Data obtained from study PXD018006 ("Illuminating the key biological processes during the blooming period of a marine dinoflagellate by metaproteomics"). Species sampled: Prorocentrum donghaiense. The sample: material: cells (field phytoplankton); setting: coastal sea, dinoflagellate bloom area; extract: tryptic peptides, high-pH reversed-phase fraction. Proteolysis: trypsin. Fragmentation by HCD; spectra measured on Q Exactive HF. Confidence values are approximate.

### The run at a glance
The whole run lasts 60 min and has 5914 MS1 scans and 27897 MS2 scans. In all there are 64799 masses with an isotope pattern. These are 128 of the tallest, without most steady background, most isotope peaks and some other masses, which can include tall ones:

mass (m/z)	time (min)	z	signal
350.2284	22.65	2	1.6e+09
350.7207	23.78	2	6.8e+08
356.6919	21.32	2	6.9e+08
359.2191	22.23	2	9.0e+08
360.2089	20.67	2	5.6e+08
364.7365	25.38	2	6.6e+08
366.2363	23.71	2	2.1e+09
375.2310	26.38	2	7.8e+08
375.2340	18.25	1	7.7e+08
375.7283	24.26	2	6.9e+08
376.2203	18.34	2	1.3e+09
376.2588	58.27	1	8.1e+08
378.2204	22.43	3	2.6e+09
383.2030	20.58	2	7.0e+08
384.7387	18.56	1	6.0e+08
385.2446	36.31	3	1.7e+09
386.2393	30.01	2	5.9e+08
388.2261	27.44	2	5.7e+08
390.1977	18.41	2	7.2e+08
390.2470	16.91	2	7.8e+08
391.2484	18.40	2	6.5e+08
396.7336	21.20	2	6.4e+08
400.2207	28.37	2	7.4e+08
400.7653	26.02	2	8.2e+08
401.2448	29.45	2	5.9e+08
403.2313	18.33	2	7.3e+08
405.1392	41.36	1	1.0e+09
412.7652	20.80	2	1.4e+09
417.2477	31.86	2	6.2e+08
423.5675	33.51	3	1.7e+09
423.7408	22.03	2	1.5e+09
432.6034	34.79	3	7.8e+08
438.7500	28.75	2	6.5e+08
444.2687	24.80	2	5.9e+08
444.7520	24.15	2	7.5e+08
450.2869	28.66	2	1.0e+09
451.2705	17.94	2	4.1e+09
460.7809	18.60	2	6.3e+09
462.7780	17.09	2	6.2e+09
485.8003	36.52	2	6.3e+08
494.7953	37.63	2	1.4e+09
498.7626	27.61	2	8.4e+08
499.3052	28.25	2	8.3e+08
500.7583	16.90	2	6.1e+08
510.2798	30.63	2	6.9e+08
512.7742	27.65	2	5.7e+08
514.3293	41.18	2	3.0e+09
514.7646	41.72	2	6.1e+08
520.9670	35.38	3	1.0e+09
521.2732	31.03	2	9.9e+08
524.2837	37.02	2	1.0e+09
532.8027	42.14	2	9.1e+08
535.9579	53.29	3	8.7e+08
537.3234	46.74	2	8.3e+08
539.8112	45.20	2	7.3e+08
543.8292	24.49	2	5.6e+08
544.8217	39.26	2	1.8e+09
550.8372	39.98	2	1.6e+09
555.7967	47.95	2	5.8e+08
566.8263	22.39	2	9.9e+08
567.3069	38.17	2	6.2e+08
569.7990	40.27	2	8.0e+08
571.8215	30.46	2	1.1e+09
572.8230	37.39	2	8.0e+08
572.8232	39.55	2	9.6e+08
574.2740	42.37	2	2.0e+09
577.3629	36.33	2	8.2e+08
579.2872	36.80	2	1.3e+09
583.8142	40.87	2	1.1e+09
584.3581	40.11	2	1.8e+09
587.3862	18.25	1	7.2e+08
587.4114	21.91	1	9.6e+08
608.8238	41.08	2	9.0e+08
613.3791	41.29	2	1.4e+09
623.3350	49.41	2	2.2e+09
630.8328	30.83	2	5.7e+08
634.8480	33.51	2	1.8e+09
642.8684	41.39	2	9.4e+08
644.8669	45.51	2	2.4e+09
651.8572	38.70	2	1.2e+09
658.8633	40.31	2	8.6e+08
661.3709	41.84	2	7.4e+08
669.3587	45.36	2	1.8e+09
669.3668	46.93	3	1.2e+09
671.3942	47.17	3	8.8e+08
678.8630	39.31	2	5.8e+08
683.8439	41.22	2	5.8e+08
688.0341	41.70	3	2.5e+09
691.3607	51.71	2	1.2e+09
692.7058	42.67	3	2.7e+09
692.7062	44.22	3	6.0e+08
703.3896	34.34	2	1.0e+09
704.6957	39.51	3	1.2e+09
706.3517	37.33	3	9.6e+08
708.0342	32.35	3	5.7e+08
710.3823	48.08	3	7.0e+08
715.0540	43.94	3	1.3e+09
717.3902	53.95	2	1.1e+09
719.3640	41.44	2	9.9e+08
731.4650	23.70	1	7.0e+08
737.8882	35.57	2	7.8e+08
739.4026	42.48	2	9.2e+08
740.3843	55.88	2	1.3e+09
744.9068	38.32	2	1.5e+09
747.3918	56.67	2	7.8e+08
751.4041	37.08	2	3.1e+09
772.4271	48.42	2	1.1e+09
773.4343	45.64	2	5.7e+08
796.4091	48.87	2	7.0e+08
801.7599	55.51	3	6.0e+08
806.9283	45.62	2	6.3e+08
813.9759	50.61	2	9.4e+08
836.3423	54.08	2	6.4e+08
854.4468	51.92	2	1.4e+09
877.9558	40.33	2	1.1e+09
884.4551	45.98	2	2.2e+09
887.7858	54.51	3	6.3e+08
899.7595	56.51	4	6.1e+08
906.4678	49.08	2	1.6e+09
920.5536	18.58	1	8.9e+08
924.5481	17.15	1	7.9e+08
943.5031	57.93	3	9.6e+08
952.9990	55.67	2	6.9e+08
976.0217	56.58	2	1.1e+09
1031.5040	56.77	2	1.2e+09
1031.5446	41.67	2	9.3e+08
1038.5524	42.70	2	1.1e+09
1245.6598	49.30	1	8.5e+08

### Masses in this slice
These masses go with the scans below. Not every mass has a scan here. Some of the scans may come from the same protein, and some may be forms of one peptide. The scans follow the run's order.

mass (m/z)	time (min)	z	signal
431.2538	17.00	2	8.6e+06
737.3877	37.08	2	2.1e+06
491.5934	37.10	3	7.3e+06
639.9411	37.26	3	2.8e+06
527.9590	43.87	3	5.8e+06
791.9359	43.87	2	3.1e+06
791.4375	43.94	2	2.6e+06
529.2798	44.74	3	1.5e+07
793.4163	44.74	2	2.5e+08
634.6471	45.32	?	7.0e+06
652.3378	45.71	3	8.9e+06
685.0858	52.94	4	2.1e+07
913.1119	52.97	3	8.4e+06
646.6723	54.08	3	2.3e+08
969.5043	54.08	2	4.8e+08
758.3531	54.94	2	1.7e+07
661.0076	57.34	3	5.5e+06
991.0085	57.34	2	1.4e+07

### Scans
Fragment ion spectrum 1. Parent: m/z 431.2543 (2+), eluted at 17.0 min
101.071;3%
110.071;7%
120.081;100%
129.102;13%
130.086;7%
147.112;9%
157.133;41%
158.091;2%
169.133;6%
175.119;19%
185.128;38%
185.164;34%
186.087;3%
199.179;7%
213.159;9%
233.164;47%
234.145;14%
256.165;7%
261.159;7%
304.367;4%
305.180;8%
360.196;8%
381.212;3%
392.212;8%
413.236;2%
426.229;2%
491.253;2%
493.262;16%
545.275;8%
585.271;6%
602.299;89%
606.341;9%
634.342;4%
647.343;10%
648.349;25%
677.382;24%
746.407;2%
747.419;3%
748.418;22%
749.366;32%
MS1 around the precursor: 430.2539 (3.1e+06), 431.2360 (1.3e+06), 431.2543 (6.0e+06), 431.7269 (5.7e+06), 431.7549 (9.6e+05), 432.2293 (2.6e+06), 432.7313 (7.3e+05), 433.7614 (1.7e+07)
Ions assigned:
147.112	y1 +K
234.145	y2 +S
392.212	y4 +GT
493.262	y5 +T
606.341	y6 +I
677.382	y7 +A
748.418	y8 +A
185.128	b2 +LA
256.165	b3 +A
129.102	y1-H2O
130.086	y1-NH3
157.133	a2
Interpretation: LAAITGTSK 99%

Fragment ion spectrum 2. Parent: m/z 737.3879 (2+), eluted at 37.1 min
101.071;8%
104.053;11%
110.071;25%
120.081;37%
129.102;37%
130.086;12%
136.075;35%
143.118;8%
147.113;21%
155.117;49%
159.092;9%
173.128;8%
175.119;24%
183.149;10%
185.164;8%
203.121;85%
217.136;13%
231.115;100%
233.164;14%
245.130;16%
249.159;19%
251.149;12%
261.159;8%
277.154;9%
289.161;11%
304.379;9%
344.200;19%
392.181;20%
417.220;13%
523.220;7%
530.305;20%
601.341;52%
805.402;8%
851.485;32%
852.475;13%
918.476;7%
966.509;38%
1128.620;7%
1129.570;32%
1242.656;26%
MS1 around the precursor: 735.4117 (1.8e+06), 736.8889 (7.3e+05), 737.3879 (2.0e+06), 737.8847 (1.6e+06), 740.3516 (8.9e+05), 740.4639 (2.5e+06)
Ions assigned:
175.119	y1 +R
289.161	y2 +N
417.220	y3 +Q
530.305	y4 +L
601.341	y5 +A
851.485	y7 +LH
966.509	y8 +D
1129.570	y9 +Y
1242.656	y10 +L
231.115	b2 +VM
344.200	b3 +L
203.121	a2
217.136	ML-CO internal
245.130	ML internal
249.159	LY-CO internal
251.149	LH internal
277.154	LY internal
392.181	LYD internal
523.220	MLYD internal
101.071	Imm-Q
104.053	Imm-M
110.071	Imm-H
136.075	Imm-Y
Interpretation: VMLYDLHALQNR selected as M+1 99%

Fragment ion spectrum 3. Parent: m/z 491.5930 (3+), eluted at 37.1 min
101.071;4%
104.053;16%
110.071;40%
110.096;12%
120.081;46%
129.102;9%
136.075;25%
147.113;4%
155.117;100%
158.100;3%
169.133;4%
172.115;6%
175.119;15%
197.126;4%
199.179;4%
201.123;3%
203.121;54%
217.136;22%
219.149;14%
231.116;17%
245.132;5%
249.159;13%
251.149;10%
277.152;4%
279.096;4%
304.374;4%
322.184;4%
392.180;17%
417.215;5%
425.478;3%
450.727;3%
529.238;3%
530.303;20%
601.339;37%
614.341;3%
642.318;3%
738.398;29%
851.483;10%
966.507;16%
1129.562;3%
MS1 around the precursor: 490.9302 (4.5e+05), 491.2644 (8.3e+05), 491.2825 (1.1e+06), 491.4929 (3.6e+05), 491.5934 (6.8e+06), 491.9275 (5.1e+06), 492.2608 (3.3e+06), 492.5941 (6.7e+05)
Ions assigned:
175.119	y1 +R
417.215	y3 +QN
530.303	y4 +L
601.339	y5 +A
738.398	y6 +H
851.483	y7 +L
966.507	y8 +D
1129.562	y9 +Y
231.116	b2 +VM
203.121	a2
217.136	ML-CO internal
245.132	ML internal
249.159	LY-CO internal
251.149	LH internal
277.152	LY internal
279.096	YD internal
322.184	LHA internal
392.180	LYD internal
529.238	YDLH internal
101.071	Imm-Q
104.053	Imm-M
110.071	Imm-H
136.075	Imm-Y
Interpretation: VMLYDLHALQNR 99%

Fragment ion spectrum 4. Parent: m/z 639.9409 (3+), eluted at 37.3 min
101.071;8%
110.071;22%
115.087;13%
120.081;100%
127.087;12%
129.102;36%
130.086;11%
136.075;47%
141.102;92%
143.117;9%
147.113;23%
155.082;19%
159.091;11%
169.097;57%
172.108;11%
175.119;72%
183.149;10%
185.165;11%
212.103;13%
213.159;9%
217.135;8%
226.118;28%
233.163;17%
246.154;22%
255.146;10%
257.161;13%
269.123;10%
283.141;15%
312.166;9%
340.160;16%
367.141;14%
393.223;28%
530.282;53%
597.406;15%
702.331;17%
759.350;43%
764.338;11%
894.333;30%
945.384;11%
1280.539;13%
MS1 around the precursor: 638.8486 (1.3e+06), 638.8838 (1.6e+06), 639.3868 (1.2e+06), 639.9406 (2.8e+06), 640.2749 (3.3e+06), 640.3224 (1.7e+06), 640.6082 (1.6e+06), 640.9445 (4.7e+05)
Ions assigned: none made
Interpretation: none found

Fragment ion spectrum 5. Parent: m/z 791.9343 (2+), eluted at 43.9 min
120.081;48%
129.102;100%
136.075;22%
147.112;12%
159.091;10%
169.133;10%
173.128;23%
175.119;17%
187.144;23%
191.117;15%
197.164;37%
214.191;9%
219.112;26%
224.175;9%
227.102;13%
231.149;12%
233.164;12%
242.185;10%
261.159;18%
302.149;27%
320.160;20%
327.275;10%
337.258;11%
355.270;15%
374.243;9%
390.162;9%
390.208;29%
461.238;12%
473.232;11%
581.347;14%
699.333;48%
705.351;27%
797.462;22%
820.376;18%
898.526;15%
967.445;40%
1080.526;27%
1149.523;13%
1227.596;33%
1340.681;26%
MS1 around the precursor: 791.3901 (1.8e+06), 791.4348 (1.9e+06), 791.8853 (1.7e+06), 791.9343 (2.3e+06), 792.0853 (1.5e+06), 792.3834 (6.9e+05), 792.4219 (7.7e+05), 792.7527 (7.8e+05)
Ions assigned:
175.119	y1 +R
390.208	y3 +QS
705.351	y6 +TVD
820.376	y7 +D
967.445	y8 +F
1080.526	y9 +L
1227.596	y10 +F
1340.681	y11 +I
242.185	b2 +KI
355.270	b3 +I
224.175	b2-H2O
337.258	b3-H2O
214.191	a2
327.275	a3
374.243	IIF internal
120.081	Imm-F
Interpretation: KIIFLFDTVDQSR selected as M+1 99%

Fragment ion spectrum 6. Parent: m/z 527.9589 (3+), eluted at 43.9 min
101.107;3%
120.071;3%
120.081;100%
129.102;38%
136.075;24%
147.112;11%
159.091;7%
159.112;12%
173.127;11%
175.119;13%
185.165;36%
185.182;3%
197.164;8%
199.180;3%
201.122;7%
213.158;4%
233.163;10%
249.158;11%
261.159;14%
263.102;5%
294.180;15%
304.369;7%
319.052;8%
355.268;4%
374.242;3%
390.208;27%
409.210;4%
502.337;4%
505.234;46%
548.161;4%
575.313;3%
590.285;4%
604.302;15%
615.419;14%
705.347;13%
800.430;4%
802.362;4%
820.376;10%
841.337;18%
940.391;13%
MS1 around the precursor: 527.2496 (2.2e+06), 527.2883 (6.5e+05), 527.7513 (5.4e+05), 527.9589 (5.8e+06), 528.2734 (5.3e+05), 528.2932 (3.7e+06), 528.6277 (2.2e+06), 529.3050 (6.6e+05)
Ions assigned:
175.119	y1 +R
390.208	y3 +QS
505.234	y4 +D
604.302	y5 +V
705.347	y6 +T
820.376	y7 +D
355.268	b3 +KII
502.337	b4 +F
615.419	b5 +L
802.362	y7-H2O
101.107	a1
173.127	TV-CO internal
201.122	TV internal
233.163	IF-CO internal
261.159	IF internal
263.102	FD internal
374.242	IIF internal
120.081	Imm-F
Interpretation: KIIFLFDTVDQSR 99%

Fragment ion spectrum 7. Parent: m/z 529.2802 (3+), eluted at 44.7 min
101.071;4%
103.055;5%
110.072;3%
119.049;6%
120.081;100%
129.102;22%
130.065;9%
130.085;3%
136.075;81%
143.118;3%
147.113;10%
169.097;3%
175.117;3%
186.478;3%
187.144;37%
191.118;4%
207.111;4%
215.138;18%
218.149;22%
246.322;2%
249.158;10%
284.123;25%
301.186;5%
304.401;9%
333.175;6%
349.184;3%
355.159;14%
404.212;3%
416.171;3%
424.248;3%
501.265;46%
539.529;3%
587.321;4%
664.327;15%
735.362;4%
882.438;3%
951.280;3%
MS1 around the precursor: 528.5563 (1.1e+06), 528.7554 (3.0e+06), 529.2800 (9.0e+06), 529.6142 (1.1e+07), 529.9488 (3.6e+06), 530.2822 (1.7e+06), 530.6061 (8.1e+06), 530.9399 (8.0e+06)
Ions assigned:
147.113	y1 +K
218.149	y2 +A
333.175	y3 +D
404.212	y4 +A
501.265	y5 +P
664.327	y6 +Y
735.362	y7 +A
882.438	y8 +F
215.138	b2 +TL
129.102	y1-H2O
130.085	y1-NH3
587.321	b6-H2O
187.144	a2
169.097	PA internal
284.123	PAD internal
355.159	PADA internal
120.081	Imm-F
136.075	Imm-Y
Interpretation: TLLYGGVFAYPADAK 99%

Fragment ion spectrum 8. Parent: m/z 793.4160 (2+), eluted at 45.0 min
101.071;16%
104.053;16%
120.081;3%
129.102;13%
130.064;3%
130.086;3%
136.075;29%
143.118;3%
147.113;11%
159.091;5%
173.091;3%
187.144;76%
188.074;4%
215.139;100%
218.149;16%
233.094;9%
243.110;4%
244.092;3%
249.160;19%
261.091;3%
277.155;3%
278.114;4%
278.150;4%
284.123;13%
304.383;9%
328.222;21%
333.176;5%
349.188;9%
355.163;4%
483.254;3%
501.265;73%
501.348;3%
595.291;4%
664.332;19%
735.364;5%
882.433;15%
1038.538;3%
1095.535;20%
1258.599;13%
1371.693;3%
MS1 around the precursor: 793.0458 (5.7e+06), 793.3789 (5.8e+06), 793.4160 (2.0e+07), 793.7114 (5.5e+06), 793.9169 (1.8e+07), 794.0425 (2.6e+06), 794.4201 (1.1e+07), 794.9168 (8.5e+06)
The same neutral mass as scan 7, in a different charge state and at about the same time. Shared peaks include that scan's b2, y1, y2, y3, y5, y6, y7 and y8.
Ions assigned:
147.113	y1 +K
218.149	y2 +A
333.176	y3 +D
501.265	y5 +PA
664.332	y6 +Y
735.364	y7 +A
882.433	y8 +F
1095.535	y11 +GGV
1258.599	y12 +Y
1371.693	y13 +L
215.139	b2 +TL
328.222	b3 +L
129.102	y1-H2O
130.086	y1-NH3
483.254	y5-H2O
187.144	a2
249.160	LY-CO internal
277.155	LY internal
278.114	YGG internal
284.123	PAD internal
355.163	PADA internal
120.081	Imm-F
136.075	Imm-Y
Interpretation: TLLYGGVFAYPADAK 99%

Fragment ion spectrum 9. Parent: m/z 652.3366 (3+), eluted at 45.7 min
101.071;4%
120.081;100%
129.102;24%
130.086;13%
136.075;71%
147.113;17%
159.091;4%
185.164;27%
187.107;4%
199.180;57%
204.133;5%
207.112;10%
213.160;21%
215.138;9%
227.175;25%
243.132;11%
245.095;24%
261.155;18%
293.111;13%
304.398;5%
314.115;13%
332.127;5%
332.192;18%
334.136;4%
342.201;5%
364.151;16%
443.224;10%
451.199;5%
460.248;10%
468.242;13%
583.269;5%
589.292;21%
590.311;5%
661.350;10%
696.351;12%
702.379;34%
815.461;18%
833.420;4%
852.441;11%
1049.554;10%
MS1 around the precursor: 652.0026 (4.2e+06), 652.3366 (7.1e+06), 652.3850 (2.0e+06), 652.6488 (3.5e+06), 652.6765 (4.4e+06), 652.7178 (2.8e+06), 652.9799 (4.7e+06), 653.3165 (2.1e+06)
Ions assigned:
147.113	y1 +K
204.133	y2 +G
261.155	y3 +G
332.192	y4 +A
460.248	y5 +Q
589.292	y6 +E
702.379	y7 +L
815.461	y8 +L
1049.554	y10 +SF
227.175	b2 +LL
590.311	b5 +YEA
661.350	b6 +A
129.102	y1-H2O
130.086	y1-NH3
187.107	y2-NH3
443.224	y5-NH3
199.180	a2
215.138	LE-CO internal
243.132	LE internal
245.095	PM[Oxidation] internal
293.111	YE internal
314.115	PM[Oxidation]S-H2O internal
332.127	PM[Oxidation]S internal
364.151	YEA internal
101.071	Imm-Q
120.081	Imm-F
136.075	Imm-Y
Interpretation: LLYEAAPM[Oxidation]SFLLEQAGGK selected as M+1 95%; else LLYEAAP[Oxidation]MSFLLEQAGGK selected as M+1 5%

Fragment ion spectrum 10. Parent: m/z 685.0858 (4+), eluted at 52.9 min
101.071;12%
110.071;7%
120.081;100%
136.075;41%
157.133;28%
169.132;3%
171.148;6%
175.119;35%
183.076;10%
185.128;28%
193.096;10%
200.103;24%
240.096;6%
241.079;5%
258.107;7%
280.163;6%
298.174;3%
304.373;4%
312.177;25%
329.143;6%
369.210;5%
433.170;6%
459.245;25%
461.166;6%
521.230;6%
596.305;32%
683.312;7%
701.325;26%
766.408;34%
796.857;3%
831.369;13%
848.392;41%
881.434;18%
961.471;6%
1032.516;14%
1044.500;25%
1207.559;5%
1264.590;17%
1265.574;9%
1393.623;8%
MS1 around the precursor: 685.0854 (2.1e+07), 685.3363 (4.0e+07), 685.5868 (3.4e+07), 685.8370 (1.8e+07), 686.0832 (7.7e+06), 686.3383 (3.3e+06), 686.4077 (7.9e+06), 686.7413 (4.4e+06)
Ions assigned:
175.119	y1 +R
312.177	y2 +H
459.245	y3 +F
596.305	y4 +H
766.408	y6 +GI
881.434	y7 +D
1044.500	y8 +Y
1207.559	y9 +Y
1264.590	y10 +G
1393.623	y11 +E
796.857	y13 2+ +AQ
701.325	b7
848.392	b8 +F
961.471	b9 +I
1032.516	b10 +A
683.312	b7-H2O
831.369	b8-NH3
157.133	IA-CO internal
185.128	IA internal
200.103	AQ internal
240.096	QE-H2O internal
258.107	QE internal
280.163	PVT-H2O internal
298.174	PVT internal
329.143	AQE internal
369.210	PVTA internal
101.071	Imm-Q
110.071	Imm-H
120.081	Imm-F
136.075	Imm-Y
Interpretation: MPVTASNFIALAQEGYYDGIHFHR 98%

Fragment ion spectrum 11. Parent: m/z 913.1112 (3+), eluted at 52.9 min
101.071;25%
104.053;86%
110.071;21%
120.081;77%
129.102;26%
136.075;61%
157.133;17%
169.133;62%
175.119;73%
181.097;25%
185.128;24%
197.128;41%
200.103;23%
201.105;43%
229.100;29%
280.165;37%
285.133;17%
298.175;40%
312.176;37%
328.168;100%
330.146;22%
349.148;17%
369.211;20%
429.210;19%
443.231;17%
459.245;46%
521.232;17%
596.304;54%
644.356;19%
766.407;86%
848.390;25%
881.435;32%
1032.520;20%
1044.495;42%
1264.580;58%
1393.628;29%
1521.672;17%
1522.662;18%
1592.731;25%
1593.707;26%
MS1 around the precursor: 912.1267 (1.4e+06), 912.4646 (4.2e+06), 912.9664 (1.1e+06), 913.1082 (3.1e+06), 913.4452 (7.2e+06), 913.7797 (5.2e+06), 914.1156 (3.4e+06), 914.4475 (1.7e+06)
Same neutral mass as scan 10, at another charge and at about the same time. The peaks in common include that scan's y2, y3, y4, y6, y7, y8, y10 and y11.
Ions assigned:
175.119	y1 +R
312.176	y2 +H
459.245	y3 +F
596.304	y4 +H
766.407	y6 +GI
881.435	y7 +D
1044.495	y8 +Y
1264.580	y10 +GY
1393.628	y11 +E
1521.672	y12 +Q
1592.731	y13 +A
229.100	b2 +MP
328.168	b3 +V
429.210	b4 +T
848.390	b8
1032.520	b10 +IA
201.105	a2
157.133	IA-CO internal
169.133	PV-CO internal
185.128	IA internal
197.128	PV internal
200.103	AQ internal
280.165	PVT-H2O internal
285.133	HF internal
298.175	PVT internal
349.148	SNF internal
369.211	PVTA internal
101.071	Imm-Q
104.053	Imm-M
110.071	Imm-H
120.081	Imm-F
136.075	Imm-Y
Interpretation: MPVTASNFIALAQEGYYDGIHFHR 99%

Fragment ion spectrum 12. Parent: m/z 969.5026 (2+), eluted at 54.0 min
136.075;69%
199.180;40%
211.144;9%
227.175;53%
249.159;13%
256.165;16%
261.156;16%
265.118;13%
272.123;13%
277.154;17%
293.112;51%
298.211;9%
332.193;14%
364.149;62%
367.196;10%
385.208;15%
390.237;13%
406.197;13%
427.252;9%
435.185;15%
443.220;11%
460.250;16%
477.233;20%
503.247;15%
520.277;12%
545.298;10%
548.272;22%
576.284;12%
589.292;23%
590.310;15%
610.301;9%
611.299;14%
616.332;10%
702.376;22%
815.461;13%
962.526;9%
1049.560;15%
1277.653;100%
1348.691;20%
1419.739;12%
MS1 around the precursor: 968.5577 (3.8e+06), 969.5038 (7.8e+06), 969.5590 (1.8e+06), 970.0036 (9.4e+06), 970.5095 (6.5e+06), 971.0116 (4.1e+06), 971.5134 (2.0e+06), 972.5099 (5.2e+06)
Ions assigned:
261.156	y3 +GGK
332.193	y4 +A
460.250	y5 +Q
589.292	y6 +E
702.376	y7 +L
815.461	y8 +L
962.526	y9 +F
1049.560	y10 +S
1277.653	y12 +PM
1348.691	y13 +A
1419.739	y14 +A
227.175	b2 +LL
390.237	b3 +Y
443.220	y5-NH3
199.180	a2
249.159	LY-CO internal
265.118	YE-CO internal
272.123	EAA internal
277.154	LY internal
293.112	YE internal
364.149	YEA internal
406.197	LYE internal
435.185	YEAA internal
477.233	LYEA internal
576.284	PMSFL internal
136.075	Imm-Y
Interpretation: LLYEAAPMSFLLEQAGGK 99%

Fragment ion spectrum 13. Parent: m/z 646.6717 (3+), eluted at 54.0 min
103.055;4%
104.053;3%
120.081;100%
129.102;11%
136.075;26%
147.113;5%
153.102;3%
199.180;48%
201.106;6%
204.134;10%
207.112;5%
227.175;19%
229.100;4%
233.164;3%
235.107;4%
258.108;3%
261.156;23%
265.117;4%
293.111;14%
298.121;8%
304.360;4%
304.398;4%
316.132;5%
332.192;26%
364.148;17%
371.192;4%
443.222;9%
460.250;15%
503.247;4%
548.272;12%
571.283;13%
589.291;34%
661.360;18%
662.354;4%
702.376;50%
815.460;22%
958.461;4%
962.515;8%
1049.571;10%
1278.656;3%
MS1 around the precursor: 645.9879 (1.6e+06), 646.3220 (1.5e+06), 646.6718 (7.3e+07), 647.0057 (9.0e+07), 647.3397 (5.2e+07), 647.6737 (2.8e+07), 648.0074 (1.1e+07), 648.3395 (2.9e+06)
Same neutral mass as scan 12, in a different charge state and at about the same time. Shared peaks include that scan's b2, y3, y4, y5, y6, y7, y8 and y10.
Ions assigned:
147.113	y1 +K
204.134	y2 +G
261.156	y3 +G
332.192	y4 +A
460.250	y5 +Q
589.291	y6 +E
702.376	y7 +L
815.460	y8 +L
1049.571	y10 +SF
227.175	b2 +LL
661.360	b6
129.102	y1-H2O
443.222	y5-NH3
571.283	y6-H2O
958.461	b9-H2O
199.180	a2
201.106	PM-CO internal
207.112	SF-CO internal
229.100	PM internal
235.107	SF internal
258.108	EQ internal
265.117	YE-CO internal
293.111	YE internal
298.121	PMS-H2O internal
316.132	PMS internal
364.148	YEA internal
371.192	LEQ internal
104.053	Imm-M
120.081	Imm-F
136.075	Imm-Y
Interpretation: LLYEAAPMSFLLEQAGGK 99%

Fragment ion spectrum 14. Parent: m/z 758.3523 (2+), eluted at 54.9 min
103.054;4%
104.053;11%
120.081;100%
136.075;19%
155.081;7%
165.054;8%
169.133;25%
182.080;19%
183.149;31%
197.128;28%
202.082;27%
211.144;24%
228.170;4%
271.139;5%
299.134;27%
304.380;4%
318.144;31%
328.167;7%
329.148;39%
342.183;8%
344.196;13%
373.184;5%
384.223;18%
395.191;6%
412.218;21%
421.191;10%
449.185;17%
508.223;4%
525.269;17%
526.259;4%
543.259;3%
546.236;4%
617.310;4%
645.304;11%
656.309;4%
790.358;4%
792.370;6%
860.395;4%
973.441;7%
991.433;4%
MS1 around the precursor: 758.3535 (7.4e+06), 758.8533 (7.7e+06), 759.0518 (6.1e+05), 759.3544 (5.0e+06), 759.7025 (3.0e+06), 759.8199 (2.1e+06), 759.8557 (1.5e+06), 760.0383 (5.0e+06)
Ions assigned:
182.080	y1 +Y
329.148	y2 +F
525.269	y4 +PV
656.309	y5 +M
973.441	y8 +PGY
202.082	b2 +SN
299.134	b3 +P
412.218	b4 +I
543.259	b5 +M
860.395	b8 +PGY
991.433	b9 +M
395.191	b4-NH3
271.139	a3
384.223	a4
155.081	PG internal
169.133	PV-CO internal
183.149	PI-CO internal
197.128	PV internal
211.144	PI internal
318.144	PGY internal
328.167	MPV internal
342.183	PIM internal
344.196	PVF internal
449.185	MPGY internal
546.236	PGYMP internal
645.304	PGYMPV internal
104.053	Imm-M
120.081	Imm-F
136.075	Imm-Y
Interpretation: SNPIMPGYMPVFY 99%

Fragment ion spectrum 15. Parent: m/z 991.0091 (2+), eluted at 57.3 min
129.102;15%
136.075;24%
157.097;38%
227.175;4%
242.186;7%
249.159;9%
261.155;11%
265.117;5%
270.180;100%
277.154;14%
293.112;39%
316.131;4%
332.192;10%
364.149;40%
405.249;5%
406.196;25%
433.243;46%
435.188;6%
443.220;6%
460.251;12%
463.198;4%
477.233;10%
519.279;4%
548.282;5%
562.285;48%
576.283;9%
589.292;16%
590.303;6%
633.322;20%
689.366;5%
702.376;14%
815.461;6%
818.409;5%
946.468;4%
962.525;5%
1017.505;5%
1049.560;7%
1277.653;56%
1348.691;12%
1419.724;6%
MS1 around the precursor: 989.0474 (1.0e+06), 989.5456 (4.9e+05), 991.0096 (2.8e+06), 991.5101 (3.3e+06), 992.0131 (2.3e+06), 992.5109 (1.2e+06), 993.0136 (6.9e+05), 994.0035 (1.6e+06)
Relative to scan 13, the neutral mass is about 43.01 Da heavier. Recurring here: that scan's y3, y4, y5, y6, y7, y8 and y10. Moved by the same mass: that scan's b2 to 270.180.
Ions assigned:
261.155	y3 +GGK
332.192	y4 +A
460.251	y5 +Q
589.292	y6 +E
702.376	y7 +L
815.461	y8 +L
962.525	y9 +F
1049.560	y10 +S
1277.653	y12 +PM
1348.691	y13 +A
1419.724	y14 +A
157.097	b1 +[Carbamyl]-L
270.180	b2 +L
433.243	b3 +Y
562.285	b4 +E
633.322	b5 +A
443.220	y5-NH3
129.102	a1
242.186	a2
405.249	a3
227.175	LL internal
249.159	LY-CO internal
265.117	YE-CO internal
277.154	LY internal
293.112	YE internal
316.131	PMS internal
364.149	YEA internal
406.196	LYE internal
435.188	YEAA internal
463.198	PMSF internal
477.233	LYEA internal
576.283	PMSFL internal
689.366	PMSFLL internal
136.075	Imm-Y
Interpretation: [Carbamyl]-LLYEAAPMSFLLEQAGGK 90%

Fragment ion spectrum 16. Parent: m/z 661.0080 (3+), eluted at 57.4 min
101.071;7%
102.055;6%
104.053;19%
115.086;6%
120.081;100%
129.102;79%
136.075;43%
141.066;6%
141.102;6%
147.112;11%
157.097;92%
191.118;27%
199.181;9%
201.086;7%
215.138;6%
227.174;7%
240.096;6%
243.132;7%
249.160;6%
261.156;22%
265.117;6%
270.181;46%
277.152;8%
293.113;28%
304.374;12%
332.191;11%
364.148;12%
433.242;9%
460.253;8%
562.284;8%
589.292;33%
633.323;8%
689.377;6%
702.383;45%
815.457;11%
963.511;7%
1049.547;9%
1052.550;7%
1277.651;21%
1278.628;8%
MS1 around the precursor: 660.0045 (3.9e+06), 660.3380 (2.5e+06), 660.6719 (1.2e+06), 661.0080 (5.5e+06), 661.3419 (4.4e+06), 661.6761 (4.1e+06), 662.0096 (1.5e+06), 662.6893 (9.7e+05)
The same neutral mass as scan 15, at another charge and at about the same time. The peaks in common include that scan's y3, y4, y5, y6, y7, y8, y10 and y12.
Ions assigned:
147.112	y1 +K
261.156	y3 +GG
332.191	y4 +A
460.253	y5 +Q
589.292	y6 +E
702.383	y7 +L
815.457	y8 +L
1049.547	y10 +SF
1277.651	y12 +PM
157.097	b1 +[Carbamyl]-L
270.181	b2 +L
433.242	b3 +Y
562.284	b4 +E
633.323	b5 +A
129.102	a1
199.181	LL-CO internal
201.086	EA internal
215.138	LE-CO internal
227.174	LL internal
243.132	LE internal
249.160	LY-CO internal
265.117	YE-CO internal
277.152	LY internal
293.113	YE internal
364.148	YEA internal
101.071	Imm-Q
102.055	Imm-E
104.053	Imm-M
120.081	Imm-F
136.075	Imm-Y
Interpretation: [Carbamyl]-LLYEAAPMSFLLEQAGGK 90%

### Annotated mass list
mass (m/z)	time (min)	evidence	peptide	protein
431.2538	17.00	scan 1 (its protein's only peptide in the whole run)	LAAITGTSK	Autophagy protein 5 (A0ABN9SZJ2) (rests on one peptide)
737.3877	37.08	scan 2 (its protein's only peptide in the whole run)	VMLYDLHALQNR selected as M+1	Ribose-phosphate pyrophosphokinase (A0ABN9WT59) (rests on one peptide)
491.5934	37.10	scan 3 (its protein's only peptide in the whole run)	VMLYDLHALQNR	Ribose-phosphate pyrophosphokinase (A0ABN9WT59) (rests on one peptide)
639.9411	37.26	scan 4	unknown	-
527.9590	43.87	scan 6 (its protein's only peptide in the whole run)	KIIFLFDTVDQSR	Phosphoribosyltransferase domain-containing protein (A0ABN9UB89) (rests on one peptide)
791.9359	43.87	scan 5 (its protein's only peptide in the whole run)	KIIFLFDTVDQSR selected as M+1	Phosphoribosyltransferase domain-containing protein (A0ABN9UB89) (rests on one peptide)
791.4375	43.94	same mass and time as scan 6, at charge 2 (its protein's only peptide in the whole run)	KIIFLFDTVDQSR	Phosphoribosyltransferase domain-containing protein (A0ABN9UB89) (rests on one peptide)
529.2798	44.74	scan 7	TLLYGGVFAYPADAK	D-fructose-1,6-bisphosphate 1-phosphohydrolase (A0ABN9QVU0)
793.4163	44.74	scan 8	TLLYGGVFAYPADAK	D-fructose-1,6-bisphosphate 1-phosphohydrolase (A0ABN9QVU0)
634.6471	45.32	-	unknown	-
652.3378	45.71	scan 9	LLYEAAPM[Oxidation]SFLLEQAGGK selected as M+1 (site uncertain)	D-fructose-1,6-bisphosphate 1-phosphohydrolase (A0ABN9QVU0)
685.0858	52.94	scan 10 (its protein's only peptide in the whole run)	MPVTASNFIALAQEGYYDGIHFHR	peptidylprolyl isomerase (A0ABN9TLY7) (rests on one peptide)
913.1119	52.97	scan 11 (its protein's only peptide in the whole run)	MPVTASNFIALAQEGYYDGIHFHR	peptidylprolyl isomerase (A0ABN9TLY7) (rests on one peptide)
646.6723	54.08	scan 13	LLYEAAPMSFLLEQAGGK	D-fructose-1,6-bisphosphate 1-phosphohydrolase (A0ABN9QVU0)
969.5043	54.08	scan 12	LLYEAAPMSFLLEQAGGK	D-fructose-1,6-bisphosphate 1-phosphohydrolase (A0ABN9QVU0)
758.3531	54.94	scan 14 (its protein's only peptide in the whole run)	SNPIMPGYMPVFY	Elongation factor Tu (A0ABN9TR53) (rests on one peptide)
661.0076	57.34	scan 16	[Carbamyl]-LLYEAAPMSFLLEQAGGK	D-fructose-1,6-bisphosphate 1-phosphohydrolase (A0ABN9QVU0)
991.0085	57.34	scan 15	[Carbamyl]-LLYEAAPMSFLLEQAGGK	D-fructose-1,6-bisphosphate 1-phosphohydrolase (A0ABN9QVU0)

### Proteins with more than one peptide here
- Scans 7, 8, 9, 12, 13, 15 and 16: 2 peptides of D-fructose-1,6-bisphosphate 1-phosphohydrolase (PCOR1329_LOCUS15408, A0ABN9QVU0, Prorocentrum cordatum). These scans cover residues 34-48 and 56-73 of its 131 residues.